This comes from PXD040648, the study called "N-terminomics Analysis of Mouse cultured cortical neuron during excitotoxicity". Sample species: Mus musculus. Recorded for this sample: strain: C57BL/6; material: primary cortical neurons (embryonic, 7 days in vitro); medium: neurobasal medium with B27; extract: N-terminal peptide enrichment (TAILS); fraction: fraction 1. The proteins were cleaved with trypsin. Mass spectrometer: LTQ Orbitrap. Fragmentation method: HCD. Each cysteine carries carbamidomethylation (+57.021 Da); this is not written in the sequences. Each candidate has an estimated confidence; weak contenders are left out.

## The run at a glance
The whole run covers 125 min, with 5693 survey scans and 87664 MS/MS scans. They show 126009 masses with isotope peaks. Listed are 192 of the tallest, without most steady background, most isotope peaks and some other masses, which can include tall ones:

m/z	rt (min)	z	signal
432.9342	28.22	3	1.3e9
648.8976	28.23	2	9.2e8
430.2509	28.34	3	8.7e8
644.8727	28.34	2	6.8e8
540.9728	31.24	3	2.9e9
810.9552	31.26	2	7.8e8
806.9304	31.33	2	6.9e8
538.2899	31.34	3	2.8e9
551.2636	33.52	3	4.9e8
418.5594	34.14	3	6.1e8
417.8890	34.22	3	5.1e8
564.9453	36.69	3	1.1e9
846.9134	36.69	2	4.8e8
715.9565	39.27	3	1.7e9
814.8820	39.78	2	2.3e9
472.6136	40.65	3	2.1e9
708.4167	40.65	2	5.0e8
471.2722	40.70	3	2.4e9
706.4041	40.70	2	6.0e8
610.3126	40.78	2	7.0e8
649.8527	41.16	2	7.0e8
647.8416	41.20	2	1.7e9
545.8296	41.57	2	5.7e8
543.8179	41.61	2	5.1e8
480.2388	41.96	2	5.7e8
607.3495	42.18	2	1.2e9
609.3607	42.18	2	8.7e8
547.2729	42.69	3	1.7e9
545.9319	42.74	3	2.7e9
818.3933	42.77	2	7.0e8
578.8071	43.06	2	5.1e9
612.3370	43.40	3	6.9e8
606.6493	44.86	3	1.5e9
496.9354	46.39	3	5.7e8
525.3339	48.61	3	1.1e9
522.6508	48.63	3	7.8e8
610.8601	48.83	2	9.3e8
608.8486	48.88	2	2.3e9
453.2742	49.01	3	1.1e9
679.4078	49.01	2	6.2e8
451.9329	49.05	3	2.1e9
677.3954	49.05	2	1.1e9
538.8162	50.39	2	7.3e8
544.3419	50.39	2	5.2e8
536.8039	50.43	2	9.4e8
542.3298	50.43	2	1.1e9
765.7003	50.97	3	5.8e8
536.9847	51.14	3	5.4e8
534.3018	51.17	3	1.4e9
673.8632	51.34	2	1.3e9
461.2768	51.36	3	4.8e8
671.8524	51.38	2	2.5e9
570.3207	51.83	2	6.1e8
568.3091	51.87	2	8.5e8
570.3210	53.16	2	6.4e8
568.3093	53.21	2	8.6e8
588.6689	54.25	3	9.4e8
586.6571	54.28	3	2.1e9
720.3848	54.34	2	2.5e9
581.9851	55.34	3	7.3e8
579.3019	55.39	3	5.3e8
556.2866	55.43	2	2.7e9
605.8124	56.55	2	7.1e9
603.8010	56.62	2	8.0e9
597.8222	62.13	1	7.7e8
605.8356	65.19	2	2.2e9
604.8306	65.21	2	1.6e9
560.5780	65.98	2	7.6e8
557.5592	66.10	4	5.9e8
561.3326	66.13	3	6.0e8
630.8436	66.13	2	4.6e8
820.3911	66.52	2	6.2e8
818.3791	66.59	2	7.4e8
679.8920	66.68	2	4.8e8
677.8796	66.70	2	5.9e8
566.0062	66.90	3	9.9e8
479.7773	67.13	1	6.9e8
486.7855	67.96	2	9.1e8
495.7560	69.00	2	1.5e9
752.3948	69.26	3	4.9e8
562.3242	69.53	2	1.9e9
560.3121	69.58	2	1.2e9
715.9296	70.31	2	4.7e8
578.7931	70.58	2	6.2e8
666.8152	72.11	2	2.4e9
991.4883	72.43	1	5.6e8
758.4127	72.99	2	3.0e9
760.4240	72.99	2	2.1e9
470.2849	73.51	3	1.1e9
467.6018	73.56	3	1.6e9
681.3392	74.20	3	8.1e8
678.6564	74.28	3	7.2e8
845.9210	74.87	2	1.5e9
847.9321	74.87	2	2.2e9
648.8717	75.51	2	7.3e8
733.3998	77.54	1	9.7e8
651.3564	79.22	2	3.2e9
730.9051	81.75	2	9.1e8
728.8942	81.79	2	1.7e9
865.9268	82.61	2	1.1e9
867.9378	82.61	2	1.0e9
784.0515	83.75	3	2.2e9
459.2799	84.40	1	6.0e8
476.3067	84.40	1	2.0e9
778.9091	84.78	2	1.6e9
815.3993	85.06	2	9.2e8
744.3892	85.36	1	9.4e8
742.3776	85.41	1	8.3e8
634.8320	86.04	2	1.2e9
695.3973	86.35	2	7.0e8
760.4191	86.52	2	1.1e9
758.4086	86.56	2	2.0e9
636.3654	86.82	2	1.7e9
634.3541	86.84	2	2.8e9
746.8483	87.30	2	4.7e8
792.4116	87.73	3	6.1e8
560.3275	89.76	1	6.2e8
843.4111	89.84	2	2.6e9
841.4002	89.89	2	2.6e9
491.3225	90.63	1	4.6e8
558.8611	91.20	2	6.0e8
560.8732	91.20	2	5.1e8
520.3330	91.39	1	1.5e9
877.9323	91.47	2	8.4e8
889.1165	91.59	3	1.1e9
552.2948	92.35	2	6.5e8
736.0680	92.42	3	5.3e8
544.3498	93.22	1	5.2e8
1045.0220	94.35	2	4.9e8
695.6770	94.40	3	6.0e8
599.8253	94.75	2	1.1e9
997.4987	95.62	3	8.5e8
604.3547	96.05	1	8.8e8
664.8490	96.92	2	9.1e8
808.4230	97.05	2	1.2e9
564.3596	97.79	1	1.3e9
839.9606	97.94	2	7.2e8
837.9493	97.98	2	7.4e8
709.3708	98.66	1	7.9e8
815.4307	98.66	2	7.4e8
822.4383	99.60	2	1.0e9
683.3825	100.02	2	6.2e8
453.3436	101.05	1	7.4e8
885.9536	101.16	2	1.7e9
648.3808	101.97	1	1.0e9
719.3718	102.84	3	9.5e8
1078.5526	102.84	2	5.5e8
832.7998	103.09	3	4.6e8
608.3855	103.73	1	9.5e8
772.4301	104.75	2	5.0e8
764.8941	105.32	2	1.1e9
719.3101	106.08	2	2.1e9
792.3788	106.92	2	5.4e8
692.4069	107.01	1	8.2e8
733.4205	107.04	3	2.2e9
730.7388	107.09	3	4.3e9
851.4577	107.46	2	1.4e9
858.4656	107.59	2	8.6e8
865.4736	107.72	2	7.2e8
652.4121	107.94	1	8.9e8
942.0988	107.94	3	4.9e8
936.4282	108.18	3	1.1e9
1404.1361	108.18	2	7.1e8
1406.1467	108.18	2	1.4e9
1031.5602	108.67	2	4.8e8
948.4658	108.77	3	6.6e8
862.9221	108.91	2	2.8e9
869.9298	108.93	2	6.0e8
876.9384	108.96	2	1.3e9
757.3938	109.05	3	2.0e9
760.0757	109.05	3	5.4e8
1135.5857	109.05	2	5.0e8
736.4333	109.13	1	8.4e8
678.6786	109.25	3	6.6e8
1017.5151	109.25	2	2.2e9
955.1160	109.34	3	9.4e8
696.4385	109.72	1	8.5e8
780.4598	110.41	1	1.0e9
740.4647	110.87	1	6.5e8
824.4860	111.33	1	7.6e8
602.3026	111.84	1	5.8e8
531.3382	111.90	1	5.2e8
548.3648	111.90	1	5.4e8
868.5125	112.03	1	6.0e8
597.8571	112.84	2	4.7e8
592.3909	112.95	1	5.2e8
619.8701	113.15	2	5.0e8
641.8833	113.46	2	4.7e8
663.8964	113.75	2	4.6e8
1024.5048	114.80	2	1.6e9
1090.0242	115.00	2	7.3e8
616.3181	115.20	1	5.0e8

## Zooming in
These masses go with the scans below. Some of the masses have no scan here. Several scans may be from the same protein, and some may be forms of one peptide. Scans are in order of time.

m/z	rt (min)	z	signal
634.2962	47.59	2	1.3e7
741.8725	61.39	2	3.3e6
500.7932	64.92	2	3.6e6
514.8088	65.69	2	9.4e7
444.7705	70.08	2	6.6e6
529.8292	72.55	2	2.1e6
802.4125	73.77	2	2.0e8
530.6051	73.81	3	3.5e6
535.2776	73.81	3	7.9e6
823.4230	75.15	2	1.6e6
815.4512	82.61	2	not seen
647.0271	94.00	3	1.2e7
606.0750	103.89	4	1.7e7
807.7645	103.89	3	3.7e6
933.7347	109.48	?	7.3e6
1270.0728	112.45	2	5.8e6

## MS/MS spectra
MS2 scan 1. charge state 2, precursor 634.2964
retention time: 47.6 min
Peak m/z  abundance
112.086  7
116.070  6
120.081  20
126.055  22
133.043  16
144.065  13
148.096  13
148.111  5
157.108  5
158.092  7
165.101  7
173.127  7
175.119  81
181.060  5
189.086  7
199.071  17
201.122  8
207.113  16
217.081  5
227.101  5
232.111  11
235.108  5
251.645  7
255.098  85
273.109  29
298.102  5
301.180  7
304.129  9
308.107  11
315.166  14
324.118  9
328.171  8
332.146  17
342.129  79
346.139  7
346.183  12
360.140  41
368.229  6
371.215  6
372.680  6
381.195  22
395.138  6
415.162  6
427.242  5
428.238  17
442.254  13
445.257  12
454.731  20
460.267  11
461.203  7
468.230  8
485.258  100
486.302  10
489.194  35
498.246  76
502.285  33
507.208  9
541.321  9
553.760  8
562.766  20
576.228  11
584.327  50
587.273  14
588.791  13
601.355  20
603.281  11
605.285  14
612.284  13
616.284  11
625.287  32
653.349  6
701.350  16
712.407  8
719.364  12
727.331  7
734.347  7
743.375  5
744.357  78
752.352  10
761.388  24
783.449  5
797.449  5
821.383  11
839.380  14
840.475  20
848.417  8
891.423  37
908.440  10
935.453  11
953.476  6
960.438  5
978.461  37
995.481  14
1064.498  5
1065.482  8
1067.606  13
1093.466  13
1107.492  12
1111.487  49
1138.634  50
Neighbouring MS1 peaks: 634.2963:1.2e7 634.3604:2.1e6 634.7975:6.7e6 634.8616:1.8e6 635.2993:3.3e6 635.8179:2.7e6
Peptide candidates:
#1 [Acetyl]-TESFCVGGGRR, probability 99%
Fragment ions: 175.12 = y1, 445.26 = y4, 502.29 = y5, 251.65 = y5++, 601.36 = y6, 301.18 = y6++, 761.39 = y7, 381.20 = y7++, 454.73 = y8++, 995.48 = y9, 498.25 = y9++, 562.77 = y10++, 144.07 = b1, 273.11 = b2, 360.14 = b3, 507.21 = b4, 1093.47 = b10, 157.11 = y1-H2O, 158.09 = y1-NH3, 371.22 = y3-NH3, 428.24 = y4-NH3, 485.26 = y5-NH3, 584.33 = y6-NH3, 744.36 = y7-NH3, 372.68 = y7-NH3++, 891.42 = y8-NH3, 978.46 = y9-NH3, 1107.49 = y10-NH3, 553.76 = y10-H2O++, 255.10 = b2-H2O, 342.13 = b3-H2O, 489.19 = b4-H2O, 116.07 = a1, 332.15 = a3, 1065.48 = a10, 625.29 = prec-H2O++, 189.09 = internal ES-CO, 199.07 = internal ES-H2O, 207.11 = internal SF-CO, 217.08 = internal ES, 235.11 = internal SF, 308.11 = internal FC, 328.17 = internal GGGR, 395.14 = internal SFC, 112.09 = immonium R-NH3, 120.08 = immonium F, 133.04 = immonium C(cam)

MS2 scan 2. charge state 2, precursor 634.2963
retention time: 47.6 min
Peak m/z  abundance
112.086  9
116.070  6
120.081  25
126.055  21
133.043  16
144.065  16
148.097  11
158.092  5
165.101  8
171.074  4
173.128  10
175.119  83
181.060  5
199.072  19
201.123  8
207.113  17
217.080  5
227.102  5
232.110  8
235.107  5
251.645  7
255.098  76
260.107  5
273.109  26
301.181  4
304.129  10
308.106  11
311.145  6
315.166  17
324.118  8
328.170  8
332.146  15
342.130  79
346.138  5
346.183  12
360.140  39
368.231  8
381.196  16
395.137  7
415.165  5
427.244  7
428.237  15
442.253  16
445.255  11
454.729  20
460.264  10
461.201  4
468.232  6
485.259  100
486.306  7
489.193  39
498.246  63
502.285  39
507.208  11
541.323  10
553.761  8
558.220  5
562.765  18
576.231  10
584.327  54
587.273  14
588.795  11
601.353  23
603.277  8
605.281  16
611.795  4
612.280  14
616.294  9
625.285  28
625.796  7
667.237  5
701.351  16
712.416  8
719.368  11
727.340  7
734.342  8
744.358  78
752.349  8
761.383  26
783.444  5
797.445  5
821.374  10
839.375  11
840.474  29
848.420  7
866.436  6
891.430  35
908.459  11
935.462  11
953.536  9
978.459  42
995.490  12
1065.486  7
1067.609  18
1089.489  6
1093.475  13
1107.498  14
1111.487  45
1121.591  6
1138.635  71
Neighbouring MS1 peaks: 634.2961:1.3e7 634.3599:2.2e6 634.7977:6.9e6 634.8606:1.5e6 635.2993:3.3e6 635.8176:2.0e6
The same precursor as scan 1 and at about the same time. Shared peaks include that scan's y6, y6++, y7, y7++, y8++, y9, y9++ and y10++.
Peptide candidates:
#1 [Acetyl]-TESFCVGGGRR, probability 99%
Fragment ions: 175.12 = y1, 502.29 = y5, 251.65 = y5++, 601.35 = y6, 301.18 = y6++, 761.38 = y7, 381.20 = y7++, 908.46 = y8, 454.73 = y8++, 995.49 = y9, 498.25 = y9++, 562.77 = y10++, 144.07 = b1, 273.11 = b2, 360.14 = b3, 507.21 = b4, 667.24 = b5, 1093.48 = b10, 158.09 = y1-NH3, 428.24 = y4-NH3, 485.26 = y5-NH3, 584.33 = y6-NH3, 744.36 = y7-NH3, 891.43 = y8-NH3, 978.46 = y9-NH3, 1107.50 = y10-NH3, 553.76 = y10-H2O++, 255.10 = b2-H2O, 342.13 = b3-H2O, 489.19 = b4-H2O, 116.07 = a1, 332.15 = a3, 625.29 = prec-H2O++, 199.07 = internal ES-H2O, 207.11 = internal SF-CO, 217.08 = internal ES, 232.11 = internal CV-CO, 235.11 = internal SF, 260.11 = internal CV, 308.11 = internal FC, 395.14 = internal SFC, 112.09 = immonium R-NH3, 120.08 = immonium F, 133.04 = immonium C(cam)

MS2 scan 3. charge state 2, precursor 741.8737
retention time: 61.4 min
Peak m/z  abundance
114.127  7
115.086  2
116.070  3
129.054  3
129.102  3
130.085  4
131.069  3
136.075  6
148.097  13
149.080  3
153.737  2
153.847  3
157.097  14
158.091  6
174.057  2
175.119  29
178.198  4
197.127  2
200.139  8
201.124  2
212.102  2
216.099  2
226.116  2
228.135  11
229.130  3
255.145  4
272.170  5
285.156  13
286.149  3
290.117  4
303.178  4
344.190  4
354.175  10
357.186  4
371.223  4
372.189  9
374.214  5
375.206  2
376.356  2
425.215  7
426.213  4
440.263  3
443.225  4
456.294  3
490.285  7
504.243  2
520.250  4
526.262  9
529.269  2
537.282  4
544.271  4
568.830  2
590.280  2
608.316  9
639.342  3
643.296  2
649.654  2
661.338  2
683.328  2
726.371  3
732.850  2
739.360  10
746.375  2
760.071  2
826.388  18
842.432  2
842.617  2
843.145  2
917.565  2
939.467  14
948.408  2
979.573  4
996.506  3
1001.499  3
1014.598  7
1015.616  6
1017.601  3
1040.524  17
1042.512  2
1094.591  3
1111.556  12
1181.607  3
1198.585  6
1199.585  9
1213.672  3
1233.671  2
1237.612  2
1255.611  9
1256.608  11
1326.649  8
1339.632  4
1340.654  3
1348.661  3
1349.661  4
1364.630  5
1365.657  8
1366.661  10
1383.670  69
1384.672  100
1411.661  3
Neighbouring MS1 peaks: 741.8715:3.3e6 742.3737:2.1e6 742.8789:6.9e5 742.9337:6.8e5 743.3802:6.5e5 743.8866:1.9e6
Peptide candidates:
#1 [Dimethyl]-AGAGSATLSMAYAGAR, probability 90%
Fragment ions: 175.12 = y1, 303.18 = y3, 374.21 = y4, 537.28 = y5, 608.32 = y6, 739.36 = y7, 826.39 = y8, 939.47 = y9, 1040.52 = y10, 1111.56 = y11, 1198.59 = y12, 1255.61 = y13, 1326.65 = y14, 1383.67 = y15, 157.10 = b2, 228.14 = b3, 285.16 = b4, 372.19 = b5, 443.23 = b6, 544.27 = b7, 158.09 = y1-NH3, 229.13 = y2-NH3, 286.15 = y3-NH3, 357.19 = y4-NH3, 520.25 = y5-NH3, 1365.66 = y15-H2O, 683.33 = y15-H2O++, 354.18 = b5-H2O, 425.22 = b6-H2O, 526.26 = b7-H2O, 639.34 = b8-H2O, 726.37 = b9-H2O, 129.10 = a2, 200.14 = a3, 201.12 = internal LS, 216.10 = internal AGS, 290.12 = internal SMA, 136.08 = immonium Y, 1199.59 = y12 isotope, 1256.61 = y13 isotope, 1366.66 = y15-H2O isotope, 1384.67 = y15 isotope

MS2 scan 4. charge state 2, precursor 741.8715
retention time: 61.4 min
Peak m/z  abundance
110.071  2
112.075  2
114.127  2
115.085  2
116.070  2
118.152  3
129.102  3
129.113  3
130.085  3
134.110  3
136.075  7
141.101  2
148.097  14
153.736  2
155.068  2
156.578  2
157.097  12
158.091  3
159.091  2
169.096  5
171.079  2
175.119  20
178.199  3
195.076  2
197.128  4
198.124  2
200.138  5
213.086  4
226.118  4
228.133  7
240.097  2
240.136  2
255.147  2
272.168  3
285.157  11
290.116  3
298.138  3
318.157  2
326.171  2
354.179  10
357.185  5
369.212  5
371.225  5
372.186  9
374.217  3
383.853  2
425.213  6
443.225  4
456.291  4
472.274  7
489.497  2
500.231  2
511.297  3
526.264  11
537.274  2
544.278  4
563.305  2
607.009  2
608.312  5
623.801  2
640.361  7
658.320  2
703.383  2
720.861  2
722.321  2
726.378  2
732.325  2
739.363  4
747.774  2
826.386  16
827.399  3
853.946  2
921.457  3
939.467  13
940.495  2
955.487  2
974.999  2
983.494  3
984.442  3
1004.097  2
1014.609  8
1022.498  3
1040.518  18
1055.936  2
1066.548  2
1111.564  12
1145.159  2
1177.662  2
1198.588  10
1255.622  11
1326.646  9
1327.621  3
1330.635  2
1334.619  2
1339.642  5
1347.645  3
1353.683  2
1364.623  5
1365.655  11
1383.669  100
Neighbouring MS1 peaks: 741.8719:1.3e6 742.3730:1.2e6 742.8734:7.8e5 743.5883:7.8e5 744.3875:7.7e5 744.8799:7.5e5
Same precursor as scan 3 and at about the same time. Shared peaks include scan 3's y8, y9, y10, y11, y12, y13, y14 and y15.
Peptide candidates:
#1 [Dimethyl]-AGAGSATLSMAYAGAR, probability 90%
Fragment ions: 175.12 = y1, 374.22 = y4, 537.27 = y5, 608.31 = y6, 739.36 = y7, 826.39 = y8, 939.47 = y9, 1040.52 = y10, 1111.56 = y11, 1198.59 = y12, 1255.62 = y13, 1326.65 = y14, 1383.67 = y15, 157.10 = b2, 228.13 = b3, 285.16 = b4, 372.19 = b5, 443.23 = b6, 544.28 = b7, 158.09 = y1-NH3, 357.19 = y4-NH3, 722.32 = y7-NH3, 921.46 = y9-H2O, 1022.50 = y10-H2O, 1365.66 = y15-H2O, 354.18 = b5-H2O, 425.21 = b6-H2O, 526.26 = b7-H2O, 726.38 = b9-H2O, 129.10 = a2, 200.14 = a3, 290.12 = internal SMA, 129.11 = immonium R, 136.08 = immonium Y

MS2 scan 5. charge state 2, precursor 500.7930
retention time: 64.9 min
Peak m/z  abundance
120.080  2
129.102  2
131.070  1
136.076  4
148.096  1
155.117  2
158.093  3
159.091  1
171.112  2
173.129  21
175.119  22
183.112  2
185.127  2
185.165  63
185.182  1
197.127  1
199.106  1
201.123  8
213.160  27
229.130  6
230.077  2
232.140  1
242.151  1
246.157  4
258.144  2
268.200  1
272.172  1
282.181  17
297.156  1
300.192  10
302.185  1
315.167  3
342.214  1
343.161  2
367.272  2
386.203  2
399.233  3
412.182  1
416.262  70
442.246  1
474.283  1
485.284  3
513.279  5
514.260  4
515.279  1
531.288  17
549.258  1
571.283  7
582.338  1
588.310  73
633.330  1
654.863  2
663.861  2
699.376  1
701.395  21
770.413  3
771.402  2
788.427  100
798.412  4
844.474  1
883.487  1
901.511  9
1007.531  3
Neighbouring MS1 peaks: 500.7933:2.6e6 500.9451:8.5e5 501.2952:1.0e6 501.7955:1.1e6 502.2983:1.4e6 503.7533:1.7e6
Peptide candidates:
#1 VLSIGDGIAR, probability 99%
Fragment ions: 175.12 = y1, 246.16 = y2, 416.26 = y4, 531.29 = y5, 588.31 = y6, 701.40 = y7, 788.43 = y8, 901.51 = y9, 213.16 = b2, 300.19 = b3, 158.09 = y1-NH3, 229.13 = y2-NH3, 342.21 = y3-NH3, 399.23 = y4-NH3, 513.28 = y5-H2O, 514.26 = y5-NH3, 571.28 = y6-NH3, 770.41 = y8-H2O, 771.40 = y8-NH3, 386.20 = y8-NH3++, 282.18 = b3-H2O, 185.17 = a2, 171.11 = internal IG, 173.13 = internal LS-CO, 183.11 = internal LS-H2O, 185.13 = internal IA, 201.12 = internal LS, 230.08 = internal GDG, 242.15 = internal GIA, 258.14 = internal SIG, 343.16 = internal IGDG

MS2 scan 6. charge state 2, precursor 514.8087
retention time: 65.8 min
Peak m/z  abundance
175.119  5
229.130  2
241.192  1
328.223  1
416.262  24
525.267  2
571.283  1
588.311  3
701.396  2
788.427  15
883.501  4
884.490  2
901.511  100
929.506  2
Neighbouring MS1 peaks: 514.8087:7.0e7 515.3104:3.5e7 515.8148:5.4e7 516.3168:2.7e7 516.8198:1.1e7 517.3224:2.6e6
Compared with scan 5, this peptide measures about 28.03 Da heavier. Shared peaks include scan 5's y1, y4, y6, y7, y8 and y9. Shifted by that mass: that scan's b2 to 241.19, b3 to 328.22.
Peptide candidates:
#1 [Dimethyl]-VLSIGDGIAR, probability 90%
Fragment ions: 175.12 = y1, 416.26 = y4, 588.31 = y6, 701.40 = y7, 788.43 = y8, 901.51 = y9, 241.19 = b2, 328.22 = b3, 229.13 = y2-NH3, 571.28 = y6-NH3, 883.50 = y9-H2O, 884.49 = y9-NH3

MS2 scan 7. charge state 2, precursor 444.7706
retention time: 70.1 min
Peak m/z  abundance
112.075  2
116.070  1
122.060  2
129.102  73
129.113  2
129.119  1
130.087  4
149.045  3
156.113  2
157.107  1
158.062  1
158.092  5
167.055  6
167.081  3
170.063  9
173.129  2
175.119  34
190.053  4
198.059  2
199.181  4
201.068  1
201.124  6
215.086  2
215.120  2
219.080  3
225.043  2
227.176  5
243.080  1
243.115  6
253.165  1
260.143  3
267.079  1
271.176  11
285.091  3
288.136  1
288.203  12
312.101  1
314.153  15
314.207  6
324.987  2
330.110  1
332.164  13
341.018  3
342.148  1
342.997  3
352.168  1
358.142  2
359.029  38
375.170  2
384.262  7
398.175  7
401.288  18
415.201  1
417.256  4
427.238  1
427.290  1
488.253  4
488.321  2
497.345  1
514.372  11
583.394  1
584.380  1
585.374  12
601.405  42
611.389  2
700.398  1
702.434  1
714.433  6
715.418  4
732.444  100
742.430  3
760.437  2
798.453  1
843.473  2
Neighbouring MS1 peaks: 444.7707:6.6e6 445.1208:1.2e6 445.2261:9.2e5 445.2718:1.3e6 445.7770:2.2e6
Peptide candidates:
#1 [Dimethyl]-QMSLLLR, probability 90%
Fragment ions: 175.12 = y1, 288.20 = y2, 401.29 = y3, 514.37 = y4, 601.41 = y5, 732.44 = y6, 288.14 = b2, 375.17 = b3, 488.25 = b4, 157.11 = y1-H2O, 158.09 = y1-NH3, 271.18 = y2-NH3, 384.26 = y3-NH3, 497.35 = y4-NH3, 583.39 = y5-H2O, 584.38 = y5-NH3, 715.42 = y6-NH3, 358.14 = b3-NH3, 129.10 = a1, 260.14 = a2, 173.13 = internal SL-CO, 199.18 = internal LL-CO, 201.07 = internal MS-H2O, 201.12 = internal SL, 219.08 = internal MS, 227.18 = internal LL, 314.15 = internal MSL-H2O, 314.21 = internal SLL, 332.16 = internal MSL, 427.29 = internal SLLL, 129.11 = immonium R

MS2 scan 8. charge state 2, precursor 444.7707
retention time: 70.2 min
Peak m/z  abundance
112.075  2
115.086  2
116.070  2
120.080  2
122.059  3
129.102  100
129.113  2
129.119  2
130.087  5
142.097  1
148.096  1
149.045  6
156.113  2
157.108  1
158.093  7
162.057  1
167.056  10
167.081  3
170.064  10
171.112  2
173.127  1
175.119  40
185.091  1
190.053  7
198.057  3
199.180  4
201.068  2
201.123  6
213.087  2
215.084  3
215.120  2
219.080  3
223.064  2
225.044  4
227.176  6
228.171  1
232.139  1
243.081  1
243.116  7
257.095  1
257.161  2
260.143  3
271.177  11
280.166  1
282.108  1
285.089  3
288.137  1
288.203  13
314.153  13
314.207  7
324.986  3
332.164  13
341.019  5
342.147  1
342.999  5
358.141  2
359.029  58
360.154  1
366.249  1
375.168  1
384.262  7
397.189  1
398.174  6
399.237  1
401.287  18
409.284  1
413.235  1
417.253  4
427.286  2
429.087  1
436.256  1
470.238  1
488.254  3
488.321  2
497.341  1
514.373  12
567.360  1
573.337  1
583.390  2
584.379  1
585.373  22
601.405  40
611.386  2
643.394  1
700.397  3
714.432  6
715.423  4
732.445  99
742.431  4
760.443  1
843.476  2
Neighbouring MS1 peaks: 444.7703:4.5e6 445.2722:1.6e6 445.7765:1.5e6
Same precursor as scan 7 and at about the same time. Shared peaks include that scan's b3, b4, y1, y2, y3, y4, y5 and y6.
Peptide candidates:
#1 [Dimethyl]-QMSLLLR, probability 90%
Fragment ions: 175.12 = y1, 288.20 = y2, 401.29 = y3, 514.37 = y4, 601.41 = y5, 732.45 = y6, 288.14 = b2, 375.17 = b3, 488.25 = b4, 157.11 = y1-H2O, 158.09 = y1-NH3, 271.18 = y2-NH3, 384.26 = y3-NH3, 497.34 = y4-NH3, 583.39 = y5-H2O, 584.38 = y5-NH3, 715.42 = y6-NH3, 358.14 = b3-NH3, 129.10 = a1, 260.14 = a2, 436.26 = prec-NH3++, 173.13 = internal SL-CO, 199.18 = internal LL-CO, 201.07 = internal MS-H2O, 201.12 = internal SL, 219.08 = internal MS, 227.18 = internal LL, 314.15 = internal MSL-H2O, 314.21 = internal SLL, 332.16 = internal MSL, 129.11 = immonium R

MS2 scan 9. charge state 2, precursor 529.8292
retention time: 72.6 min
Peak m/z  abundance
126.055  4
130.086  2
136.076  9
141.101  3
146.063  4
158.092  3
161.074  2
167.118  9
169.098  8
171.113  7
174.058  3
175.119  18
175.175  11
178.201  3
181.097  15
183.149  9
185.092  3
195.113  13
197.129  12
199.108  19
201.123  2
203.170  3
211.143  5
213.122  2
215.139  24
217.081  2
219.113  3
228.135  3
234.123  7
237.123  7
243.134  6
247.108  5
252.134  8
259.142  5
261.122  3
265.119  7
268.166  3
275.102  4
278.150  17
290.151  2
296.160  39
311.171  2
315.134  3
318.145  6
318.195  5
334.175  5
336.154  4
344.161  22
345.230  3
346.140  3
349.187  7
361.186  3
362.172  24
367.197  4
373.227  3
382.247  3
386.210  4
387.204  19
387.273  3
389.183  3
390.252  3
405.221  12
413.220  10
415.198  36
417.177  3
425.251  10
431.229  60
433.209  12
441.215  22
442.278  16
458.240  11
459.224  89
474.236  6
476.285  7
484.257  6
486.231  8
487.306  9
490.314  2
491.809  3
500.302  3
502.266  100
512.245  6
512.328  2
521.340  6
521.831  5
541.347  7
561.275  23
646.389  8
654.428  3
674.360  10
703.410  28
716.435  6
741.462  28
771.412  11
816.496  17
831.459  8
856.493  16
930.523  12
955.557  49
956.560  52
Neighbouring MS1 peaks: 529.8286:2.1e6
Peptide candidates:
#1 [Dimethyl:2H(4)]-AVDSLVPIGR, probability 90%
Fragment ions: 175.12 = y1, 442.28 = y4, 541.35 = y5, 654.43 = y6, 741.46 = y7, 856.49 = y8, 955.56 = y9, 203.17 = b2, 318.20 = b3, 158.09 = y1-NH3, 425.25 = y4-NH3, 500.30 = b5-H2O, 175.18 = a2, 956.56 = y9 isotope

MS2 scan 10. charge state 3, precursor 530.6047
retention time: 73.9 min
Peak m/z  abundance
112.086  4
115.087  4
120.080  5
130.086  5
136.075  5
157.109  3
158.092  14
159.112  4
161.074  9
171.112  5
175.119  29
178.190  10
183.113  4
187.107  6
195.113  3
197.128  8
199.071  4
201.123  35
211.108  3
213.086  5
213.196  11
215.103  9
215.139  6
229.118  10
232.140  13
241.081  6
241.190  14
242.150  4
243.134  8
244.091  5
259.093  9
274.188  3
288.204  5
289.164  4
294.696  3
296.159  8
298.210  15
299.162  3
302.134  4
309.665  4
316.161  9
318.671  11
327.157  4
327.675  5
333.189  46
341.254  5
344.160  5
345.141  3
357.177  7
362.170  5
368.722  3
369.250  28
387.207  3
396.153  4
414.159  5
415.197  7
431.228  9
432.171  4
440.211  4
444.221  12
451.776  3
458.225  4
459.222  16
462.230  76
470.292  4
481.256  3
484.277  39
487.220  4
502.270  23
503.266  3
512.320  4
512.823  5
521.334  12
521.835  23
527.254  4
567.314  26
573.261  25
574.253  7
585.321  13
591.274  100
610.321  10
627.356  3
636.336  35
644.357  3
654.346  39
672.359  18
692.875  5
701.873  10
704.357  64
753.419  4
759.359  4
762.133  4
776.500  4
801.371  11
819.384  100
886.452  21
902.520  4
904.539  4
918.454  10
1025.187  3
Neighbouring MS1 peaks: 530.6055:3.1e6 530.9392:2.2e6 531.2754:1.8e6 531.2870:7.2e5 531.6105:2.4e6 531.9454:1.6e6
Peptide candidates: none found

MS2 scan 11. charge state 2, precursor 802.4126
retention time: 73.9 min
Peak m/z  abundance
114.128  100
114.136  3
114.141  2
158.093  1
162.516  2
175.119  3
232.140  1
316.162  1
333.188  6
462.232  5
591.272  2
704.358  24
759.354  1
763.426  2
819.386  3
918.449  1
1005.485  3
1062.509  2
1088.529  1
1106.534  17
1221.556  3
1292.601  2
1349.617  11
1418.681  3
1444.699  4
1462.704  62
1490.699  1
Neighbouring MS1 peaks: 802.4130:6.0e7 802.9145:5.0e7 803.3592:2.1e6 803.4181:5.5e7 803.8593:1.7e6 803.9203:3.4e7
Peptide candidates:
#1 [Dimethyl]-ILGADTSVDLEETGR, probability 90%
Fragment ions: 175.12 = y1, 232.14 = y2, 333.19 = y3, 462.23 = y4, 591.27 = y5, 704.36 = y6, 819.39 = y7, 918.45 = y8, 1005.49 = y9, 1106.53 = y10, 1221.56 = y11, 1292.60 = y12, 1349.62 = y13, 1462.70 = y14, 158.09 = y1-NH3, 316.16 = y3-NH3, 1088.53 = y10-H2O, 1444.70 = y14-H2O, 114.13 = a1

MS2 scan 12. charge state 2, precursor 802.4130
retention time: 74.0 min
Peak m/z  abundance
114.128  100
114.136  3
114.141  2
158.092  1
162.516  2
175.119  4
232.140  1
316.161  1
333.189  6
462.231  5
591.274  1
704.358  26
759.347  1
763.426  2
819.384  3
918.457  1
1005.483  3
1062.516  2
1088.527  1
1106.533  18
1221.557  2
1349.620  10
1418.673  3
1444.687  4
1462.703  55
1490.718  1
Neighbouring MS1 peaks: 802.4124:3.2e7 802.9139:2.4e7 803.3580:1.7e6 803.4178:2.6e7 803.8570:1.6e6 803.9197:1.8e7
Same precursor as scan 11 and at about the same time. The peaks in common include that scan's y6, y7, y8, y9, y10, y11, y13 and y14.
Peptide candidates:
#1 [Dimethyl]-ILGADTSVDLEETGR, probability 90%
Fragment ions: 175.12 = y1, 232.14 = y2, 333.19 = y3, 462.23 = y4, 591.27 = y5, 704.36 = y6, 819.38 = y7, 918.46 = y8, 1005.48 = y9, 1106.53 = y10, 1221.56 = y11, 1349.62 = y13, 1462.70 = y14, 158.09 = y1-NH3, 316.16 = y3-NH3, 1088.53 = y10-H2O, 1444.69 = y14-H2O, 114.13 = a1

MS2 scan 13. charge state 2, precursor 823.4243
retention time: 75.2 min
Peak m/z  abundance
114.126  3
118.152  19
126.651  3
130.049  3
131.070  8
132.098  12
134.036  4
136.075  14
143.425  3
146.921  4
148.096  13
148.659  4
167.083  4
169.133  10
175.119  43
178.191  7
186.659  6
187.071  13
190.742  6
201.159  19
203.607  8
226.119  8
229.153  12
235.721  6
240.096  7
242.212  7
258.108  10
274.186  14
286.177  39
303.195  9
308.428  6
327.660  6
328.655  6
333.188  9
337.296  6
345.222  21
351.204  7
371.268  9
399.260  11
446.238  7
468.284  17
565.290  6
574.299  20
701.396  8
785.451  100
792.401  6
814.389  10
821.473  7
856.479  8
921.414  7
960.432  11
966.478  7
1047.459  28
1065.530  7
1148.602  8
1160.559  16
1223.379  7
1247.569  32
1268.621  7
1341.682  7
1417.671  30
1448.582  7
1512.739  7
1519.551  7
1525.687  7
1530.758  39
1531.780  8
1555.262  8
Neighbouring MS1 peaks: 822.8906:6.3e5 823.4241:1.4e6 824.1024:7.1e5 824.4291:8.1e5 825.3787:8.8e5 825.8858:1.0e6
Peptide candidates:
#1 [Dimethyl]-SLGLSLSGGEQEDAVR, probability 90%
Fragment ions: 175.12 = y1, 274.19 = y2, 345.22 = y3, 960.43 = y9, 1047.46 = y10, 1160.56 = y11, 1247.57 = y12, 1417.67 = y14, 1530.76 = y15, 229.15 = b2, 286.18 = b3, 399.26 = b4, 1512.74 = y15-H2O, 468.28 = b5-H2O, 201.16 = a2, 187.07 = internal GE, 240.10 = internal EQ-H2O, 258.11 = internal EQ

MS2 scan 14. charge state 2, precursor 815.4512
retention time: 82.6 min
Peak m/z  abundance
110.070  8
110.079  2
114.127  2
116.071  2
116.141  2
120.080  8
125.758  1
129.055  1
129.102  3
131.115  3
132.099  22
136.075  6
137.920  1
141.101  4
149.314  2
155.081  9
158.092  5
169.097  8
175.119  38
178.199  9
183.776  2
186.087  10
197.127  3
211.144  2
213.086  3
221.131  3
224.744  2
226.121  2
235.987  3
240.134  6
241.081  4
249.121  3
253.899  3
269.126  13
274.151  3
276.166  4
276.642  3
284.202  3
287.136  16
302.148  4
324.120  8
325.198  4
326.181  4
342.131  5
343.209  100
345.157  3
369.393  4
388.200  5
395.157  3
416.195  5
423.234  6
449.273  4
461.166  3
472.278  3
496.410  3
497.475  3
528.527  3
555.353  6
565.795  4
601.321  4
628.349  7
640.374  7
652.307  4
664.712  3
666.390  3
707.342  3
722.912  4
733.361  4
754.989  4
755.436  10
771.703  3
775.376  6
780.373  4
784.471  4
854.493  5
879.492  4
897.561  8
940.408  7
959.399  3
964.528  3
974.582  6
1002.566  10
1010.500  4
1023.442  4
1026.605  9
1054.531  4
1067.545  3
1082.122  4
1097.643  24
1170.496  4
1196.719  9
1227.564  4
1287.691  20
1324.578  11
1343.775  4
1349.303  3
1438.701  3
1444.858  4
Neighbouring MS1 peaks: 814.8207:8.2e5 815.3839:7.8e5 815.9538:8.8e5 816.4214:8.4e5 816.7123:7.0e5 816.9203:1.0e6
Peptide candidates:
#1 ANTFVAELK[Dimethyl]GLDPAR, probability 90%
Fragment ions: 175.12 = y1, 343.21 = y3, 628.35 = y6, 784.47 = y7, 897.56 = y8, 449.27 = y8++, 1026.61 = y9, 1097.64 = y10, 1196.72 = y11, 1343.78 = y12, 722.91 = y13++, 186.09 = b2, 287.14 = b3, 733.36 = b7, 1002.57 = b9, 1287.69 = b12, 325.20 = y3-H2O, 326.18 = y3-NH3, 269.13 = b3-H2O, 416.20 = b4-H2O, 158.09 = a2, 141.10 = internal PA-CO, 169.10 = internal PA, 213.09 = internal DP, 120.08 = immonium F

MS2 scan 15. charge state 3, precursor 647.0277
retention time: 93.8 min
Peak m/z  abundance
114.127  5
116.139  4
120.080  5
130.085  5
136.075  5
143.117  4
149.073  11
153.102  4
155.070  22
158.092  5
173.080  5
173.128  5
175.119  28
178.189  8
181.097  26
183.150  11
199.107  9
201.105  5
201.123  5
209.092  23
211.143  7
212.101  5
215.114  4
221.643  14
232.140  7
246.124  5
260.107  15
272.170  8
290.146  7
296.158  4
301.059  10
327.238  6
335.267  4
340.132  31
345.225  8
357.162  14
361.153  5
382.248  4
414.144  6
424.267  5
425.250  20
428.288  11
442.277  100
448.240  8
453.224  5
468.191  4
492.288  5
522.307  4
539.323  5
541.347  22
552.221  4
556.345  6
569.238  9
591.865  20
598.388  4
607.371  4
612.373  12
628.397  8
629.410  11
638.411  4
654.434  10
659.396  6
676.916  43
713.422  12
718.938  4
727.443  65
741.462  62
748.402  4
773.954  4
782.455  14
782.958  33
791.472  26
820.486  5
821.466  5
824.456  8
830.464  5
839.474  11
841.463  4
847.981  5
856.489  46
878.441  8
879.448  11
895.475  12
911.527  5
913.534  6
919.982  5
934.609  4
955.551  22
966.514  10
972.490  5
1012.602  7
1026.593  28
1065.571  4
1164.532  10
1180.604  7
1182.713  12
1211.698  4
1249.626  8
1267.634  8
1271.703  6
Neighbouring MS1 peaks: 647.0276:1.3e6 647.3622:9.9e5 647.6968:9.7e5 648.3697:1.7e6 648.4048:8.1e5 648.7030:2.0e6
Against scan 9, this peptide measures about 880.42 Da heavier. Shared peaks include that scan's y1, y4, y5, y6, y7, y8 and y9.
Peptide candidates:
#1 EPMQTGIK[Dimethyl]AVDSLVPIGR, probability 70%
#2 EPMQTGLK[Dimethyl]AVDSLVPIGR, probability 20%
Mass alone cannot separate the I and L versions.
Fragment ions, taking the likeliest candidate: 175.12 = y1, 232.14 = y2, 345.23 = y3, 442.28 = y4, 221.64 = y4++, 541.35 = y5, 654.43 = y6, 741.46 = y7, 856.49 = y8, 955.55 = y9, 1026.59 = y10, 1182.71 = y11, 591.87 = y11++, 676.92 = y13++, 727.44 = y14++, 791.47 = y15++, 158.09 = y1-NH3, 215.11 = y2-NH3, 424.27 = y4-H2O, 425.25 = y4-NH3, 782.96 = y15-NH3++, 847.98 = y16-H2O++, 209.09 = b2-H2O, 340.13 = b3-H2O, 468.19 = b4-H2O, 569.24 = b5-H2O, 895.48 = b8-H2O, 448.24 = b8-H2O++, 966.51 = b9-H2O, 1065.57 = b10-H2O, 1180.60 = b11-H2O, 1267.63 = b12-H2O, 199.11 = a2, 173.13 = internal SL-CO, 183.15 = internal PI-CO, 201.12 = internal SL, 211.14 = internal PI, 260.11 = internal MQ, 327.24 = internal GIK[Dimethyl], 357.16 = internal PMQ, 361.15 = internal MQT, 428.29 = internal TGIK[Dimethyl]

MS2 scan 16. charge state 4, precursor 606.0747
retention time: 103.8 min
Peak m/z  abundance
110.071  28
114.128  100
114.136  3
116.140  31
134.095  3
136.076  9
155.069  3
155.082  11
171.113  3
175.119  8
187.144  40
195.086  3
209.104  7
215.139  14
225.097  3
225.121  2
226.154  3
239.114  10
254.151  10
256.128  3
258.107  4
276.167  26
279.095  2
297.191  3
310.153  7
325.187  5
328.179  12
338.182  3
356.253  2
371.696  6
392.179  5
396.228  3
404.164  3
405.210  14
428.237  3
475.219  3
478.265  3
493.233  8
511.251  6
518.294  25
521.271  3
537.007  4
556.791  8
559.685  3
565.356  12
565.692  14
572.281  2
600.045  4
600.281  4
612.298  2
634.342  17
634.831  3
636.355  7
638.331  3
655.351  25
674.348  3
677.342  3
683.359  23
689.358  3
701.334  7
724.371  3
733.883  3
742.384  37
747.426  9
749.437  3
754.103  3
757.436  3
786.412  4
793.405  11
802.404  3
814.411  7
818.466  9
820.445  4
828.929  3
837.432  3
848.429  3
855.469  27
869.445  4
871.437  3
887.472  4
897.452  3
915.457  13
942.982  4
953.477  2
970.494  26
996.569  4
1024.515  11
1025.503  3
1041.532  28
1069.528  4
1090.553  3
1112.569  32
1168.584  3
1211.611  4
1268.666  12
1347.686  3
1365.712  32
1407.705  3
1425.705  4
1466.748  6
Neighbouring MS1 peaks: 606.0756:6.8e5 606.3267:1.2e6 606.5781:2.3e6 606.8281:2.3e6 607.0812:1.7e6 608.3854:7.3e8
Peptide candidates:
#1 [Dimethyl]-LTLYDIAHTPGVAADLSHIETR, probability 90%
Fragment ions: 175.12 = y1, 276.17 = y2, 405.21 = y3, 518.29 = y4, 655.35 = y5, 328.18 = y5++, 742.38 = y6, 371.70 = y6++, 855.47 = y7, 428.24 = y7++, 970.49 = y8, 1041.53 = y9, 521.27 = y9++, 1112.57 = y10, 556.79 = y10++, 1268.67 = y12, 634.83 = y12++, 1365.71 = y13, 683.36 = y13++, 1466.75 = y14, 733.88 = y14++, 356.25 = b3, 634.34 = b5, 747.43 = b6, 818.47 = b7, 478.27 = b8++, 638.33 = y5-NH3, 724.37 = y6-H2O, 953.48 = y8-NH3, 1024.52 = y9-NH3, 674.35 = y13-H2O++, 793.41 = y15-H2O++, 828.93 = y16-H2O++, 942.98 = y18-H2O++, 114.13 = a1, 155.08 = internal PG, 171.11 = internal VA, 187.14 = internal TL-CO, 209.10 = internal AH, 215.14 = internal TL, 225.10 = internal SH, 239.11 = internal HT, 254.15 = internal PGV, 256.13 = internal TPG, 258.11 = internal AAD, 279.10 = internal YD, 310.15 = internal AHT, 325.19 = internal PGVA, 338.18 = internal LSH, 392.18 = internal LYD, 493.23 = internal TLYD, 511.25 = internal PGVAAD, 110.07 = immonium H, 136.08 = immonium Y

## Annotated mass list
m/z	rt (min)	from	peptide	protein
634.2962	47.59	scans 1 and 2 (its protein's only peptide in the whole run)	[Acetyl]-TESFCVGGGRR	Zfp512b (rests on one peptide)
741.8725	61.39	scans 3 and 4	[Dimethyl]-AGAGSATLSMAYAGAR	Mdh2
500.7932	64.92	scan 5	VLSIGDGIAR	Atp5f1a
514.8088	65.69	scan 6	[Dimethyl]-VLSIGDGIAR	Atp5f1a
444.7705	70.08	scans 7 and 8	[Dimethyl]-QMSLLLR	Atp5f1a
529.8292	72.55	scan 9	[Dimethyl:2H(4)]-AVDSLVPIGR	Atp5f1a
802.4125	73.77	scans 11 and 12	[Dimethyl]-ILGADTSVDLEETGR	Atp5f1a
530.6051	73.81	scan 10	unknown	-
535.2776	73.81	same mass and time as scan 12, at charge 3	[Dimethyl]-ILGADTSVDLEETGR	Atp5f1a
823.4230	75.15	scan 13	[Dimethyl]-SLGLSLSGGEQEDAVR	Nagk
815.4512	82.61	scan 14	ANTFVAELK[Dimethyl]GLDPAR	Mdh2
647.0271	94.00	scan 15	EPMQTGIK[Dimethyl]AVDSLVPIGR (I or L uncertain)	Atp5f1a
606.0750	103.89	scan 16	[Dimethyl]-LTLYDIAHTPGVAADLSHIETR	Mdh2
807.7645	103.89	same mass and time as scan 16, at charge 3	[Dimethyl]-LTLYDIAHTPGVAADLSHIETR	Mdh2
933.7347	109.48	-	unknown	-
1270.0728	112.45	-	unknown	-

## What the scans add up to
- Scans 3, 4, 14 and 16: 3 peptides of Malate dehydrogenase, mitochondrial (Mdh2, P08249). These scans cover residues 53-74, 177-191 and 242-257 of its 338 residues.
- Scans 5, 6, 7, 8, 9, 11, 12 and 15: 5 peptides of ATP synthase F(1) complex subunit alpha, mitochondrial (Atp5f1a, Q03265). These scans cover residues 59-83, 187-204 and 323-329 of its 553 residues.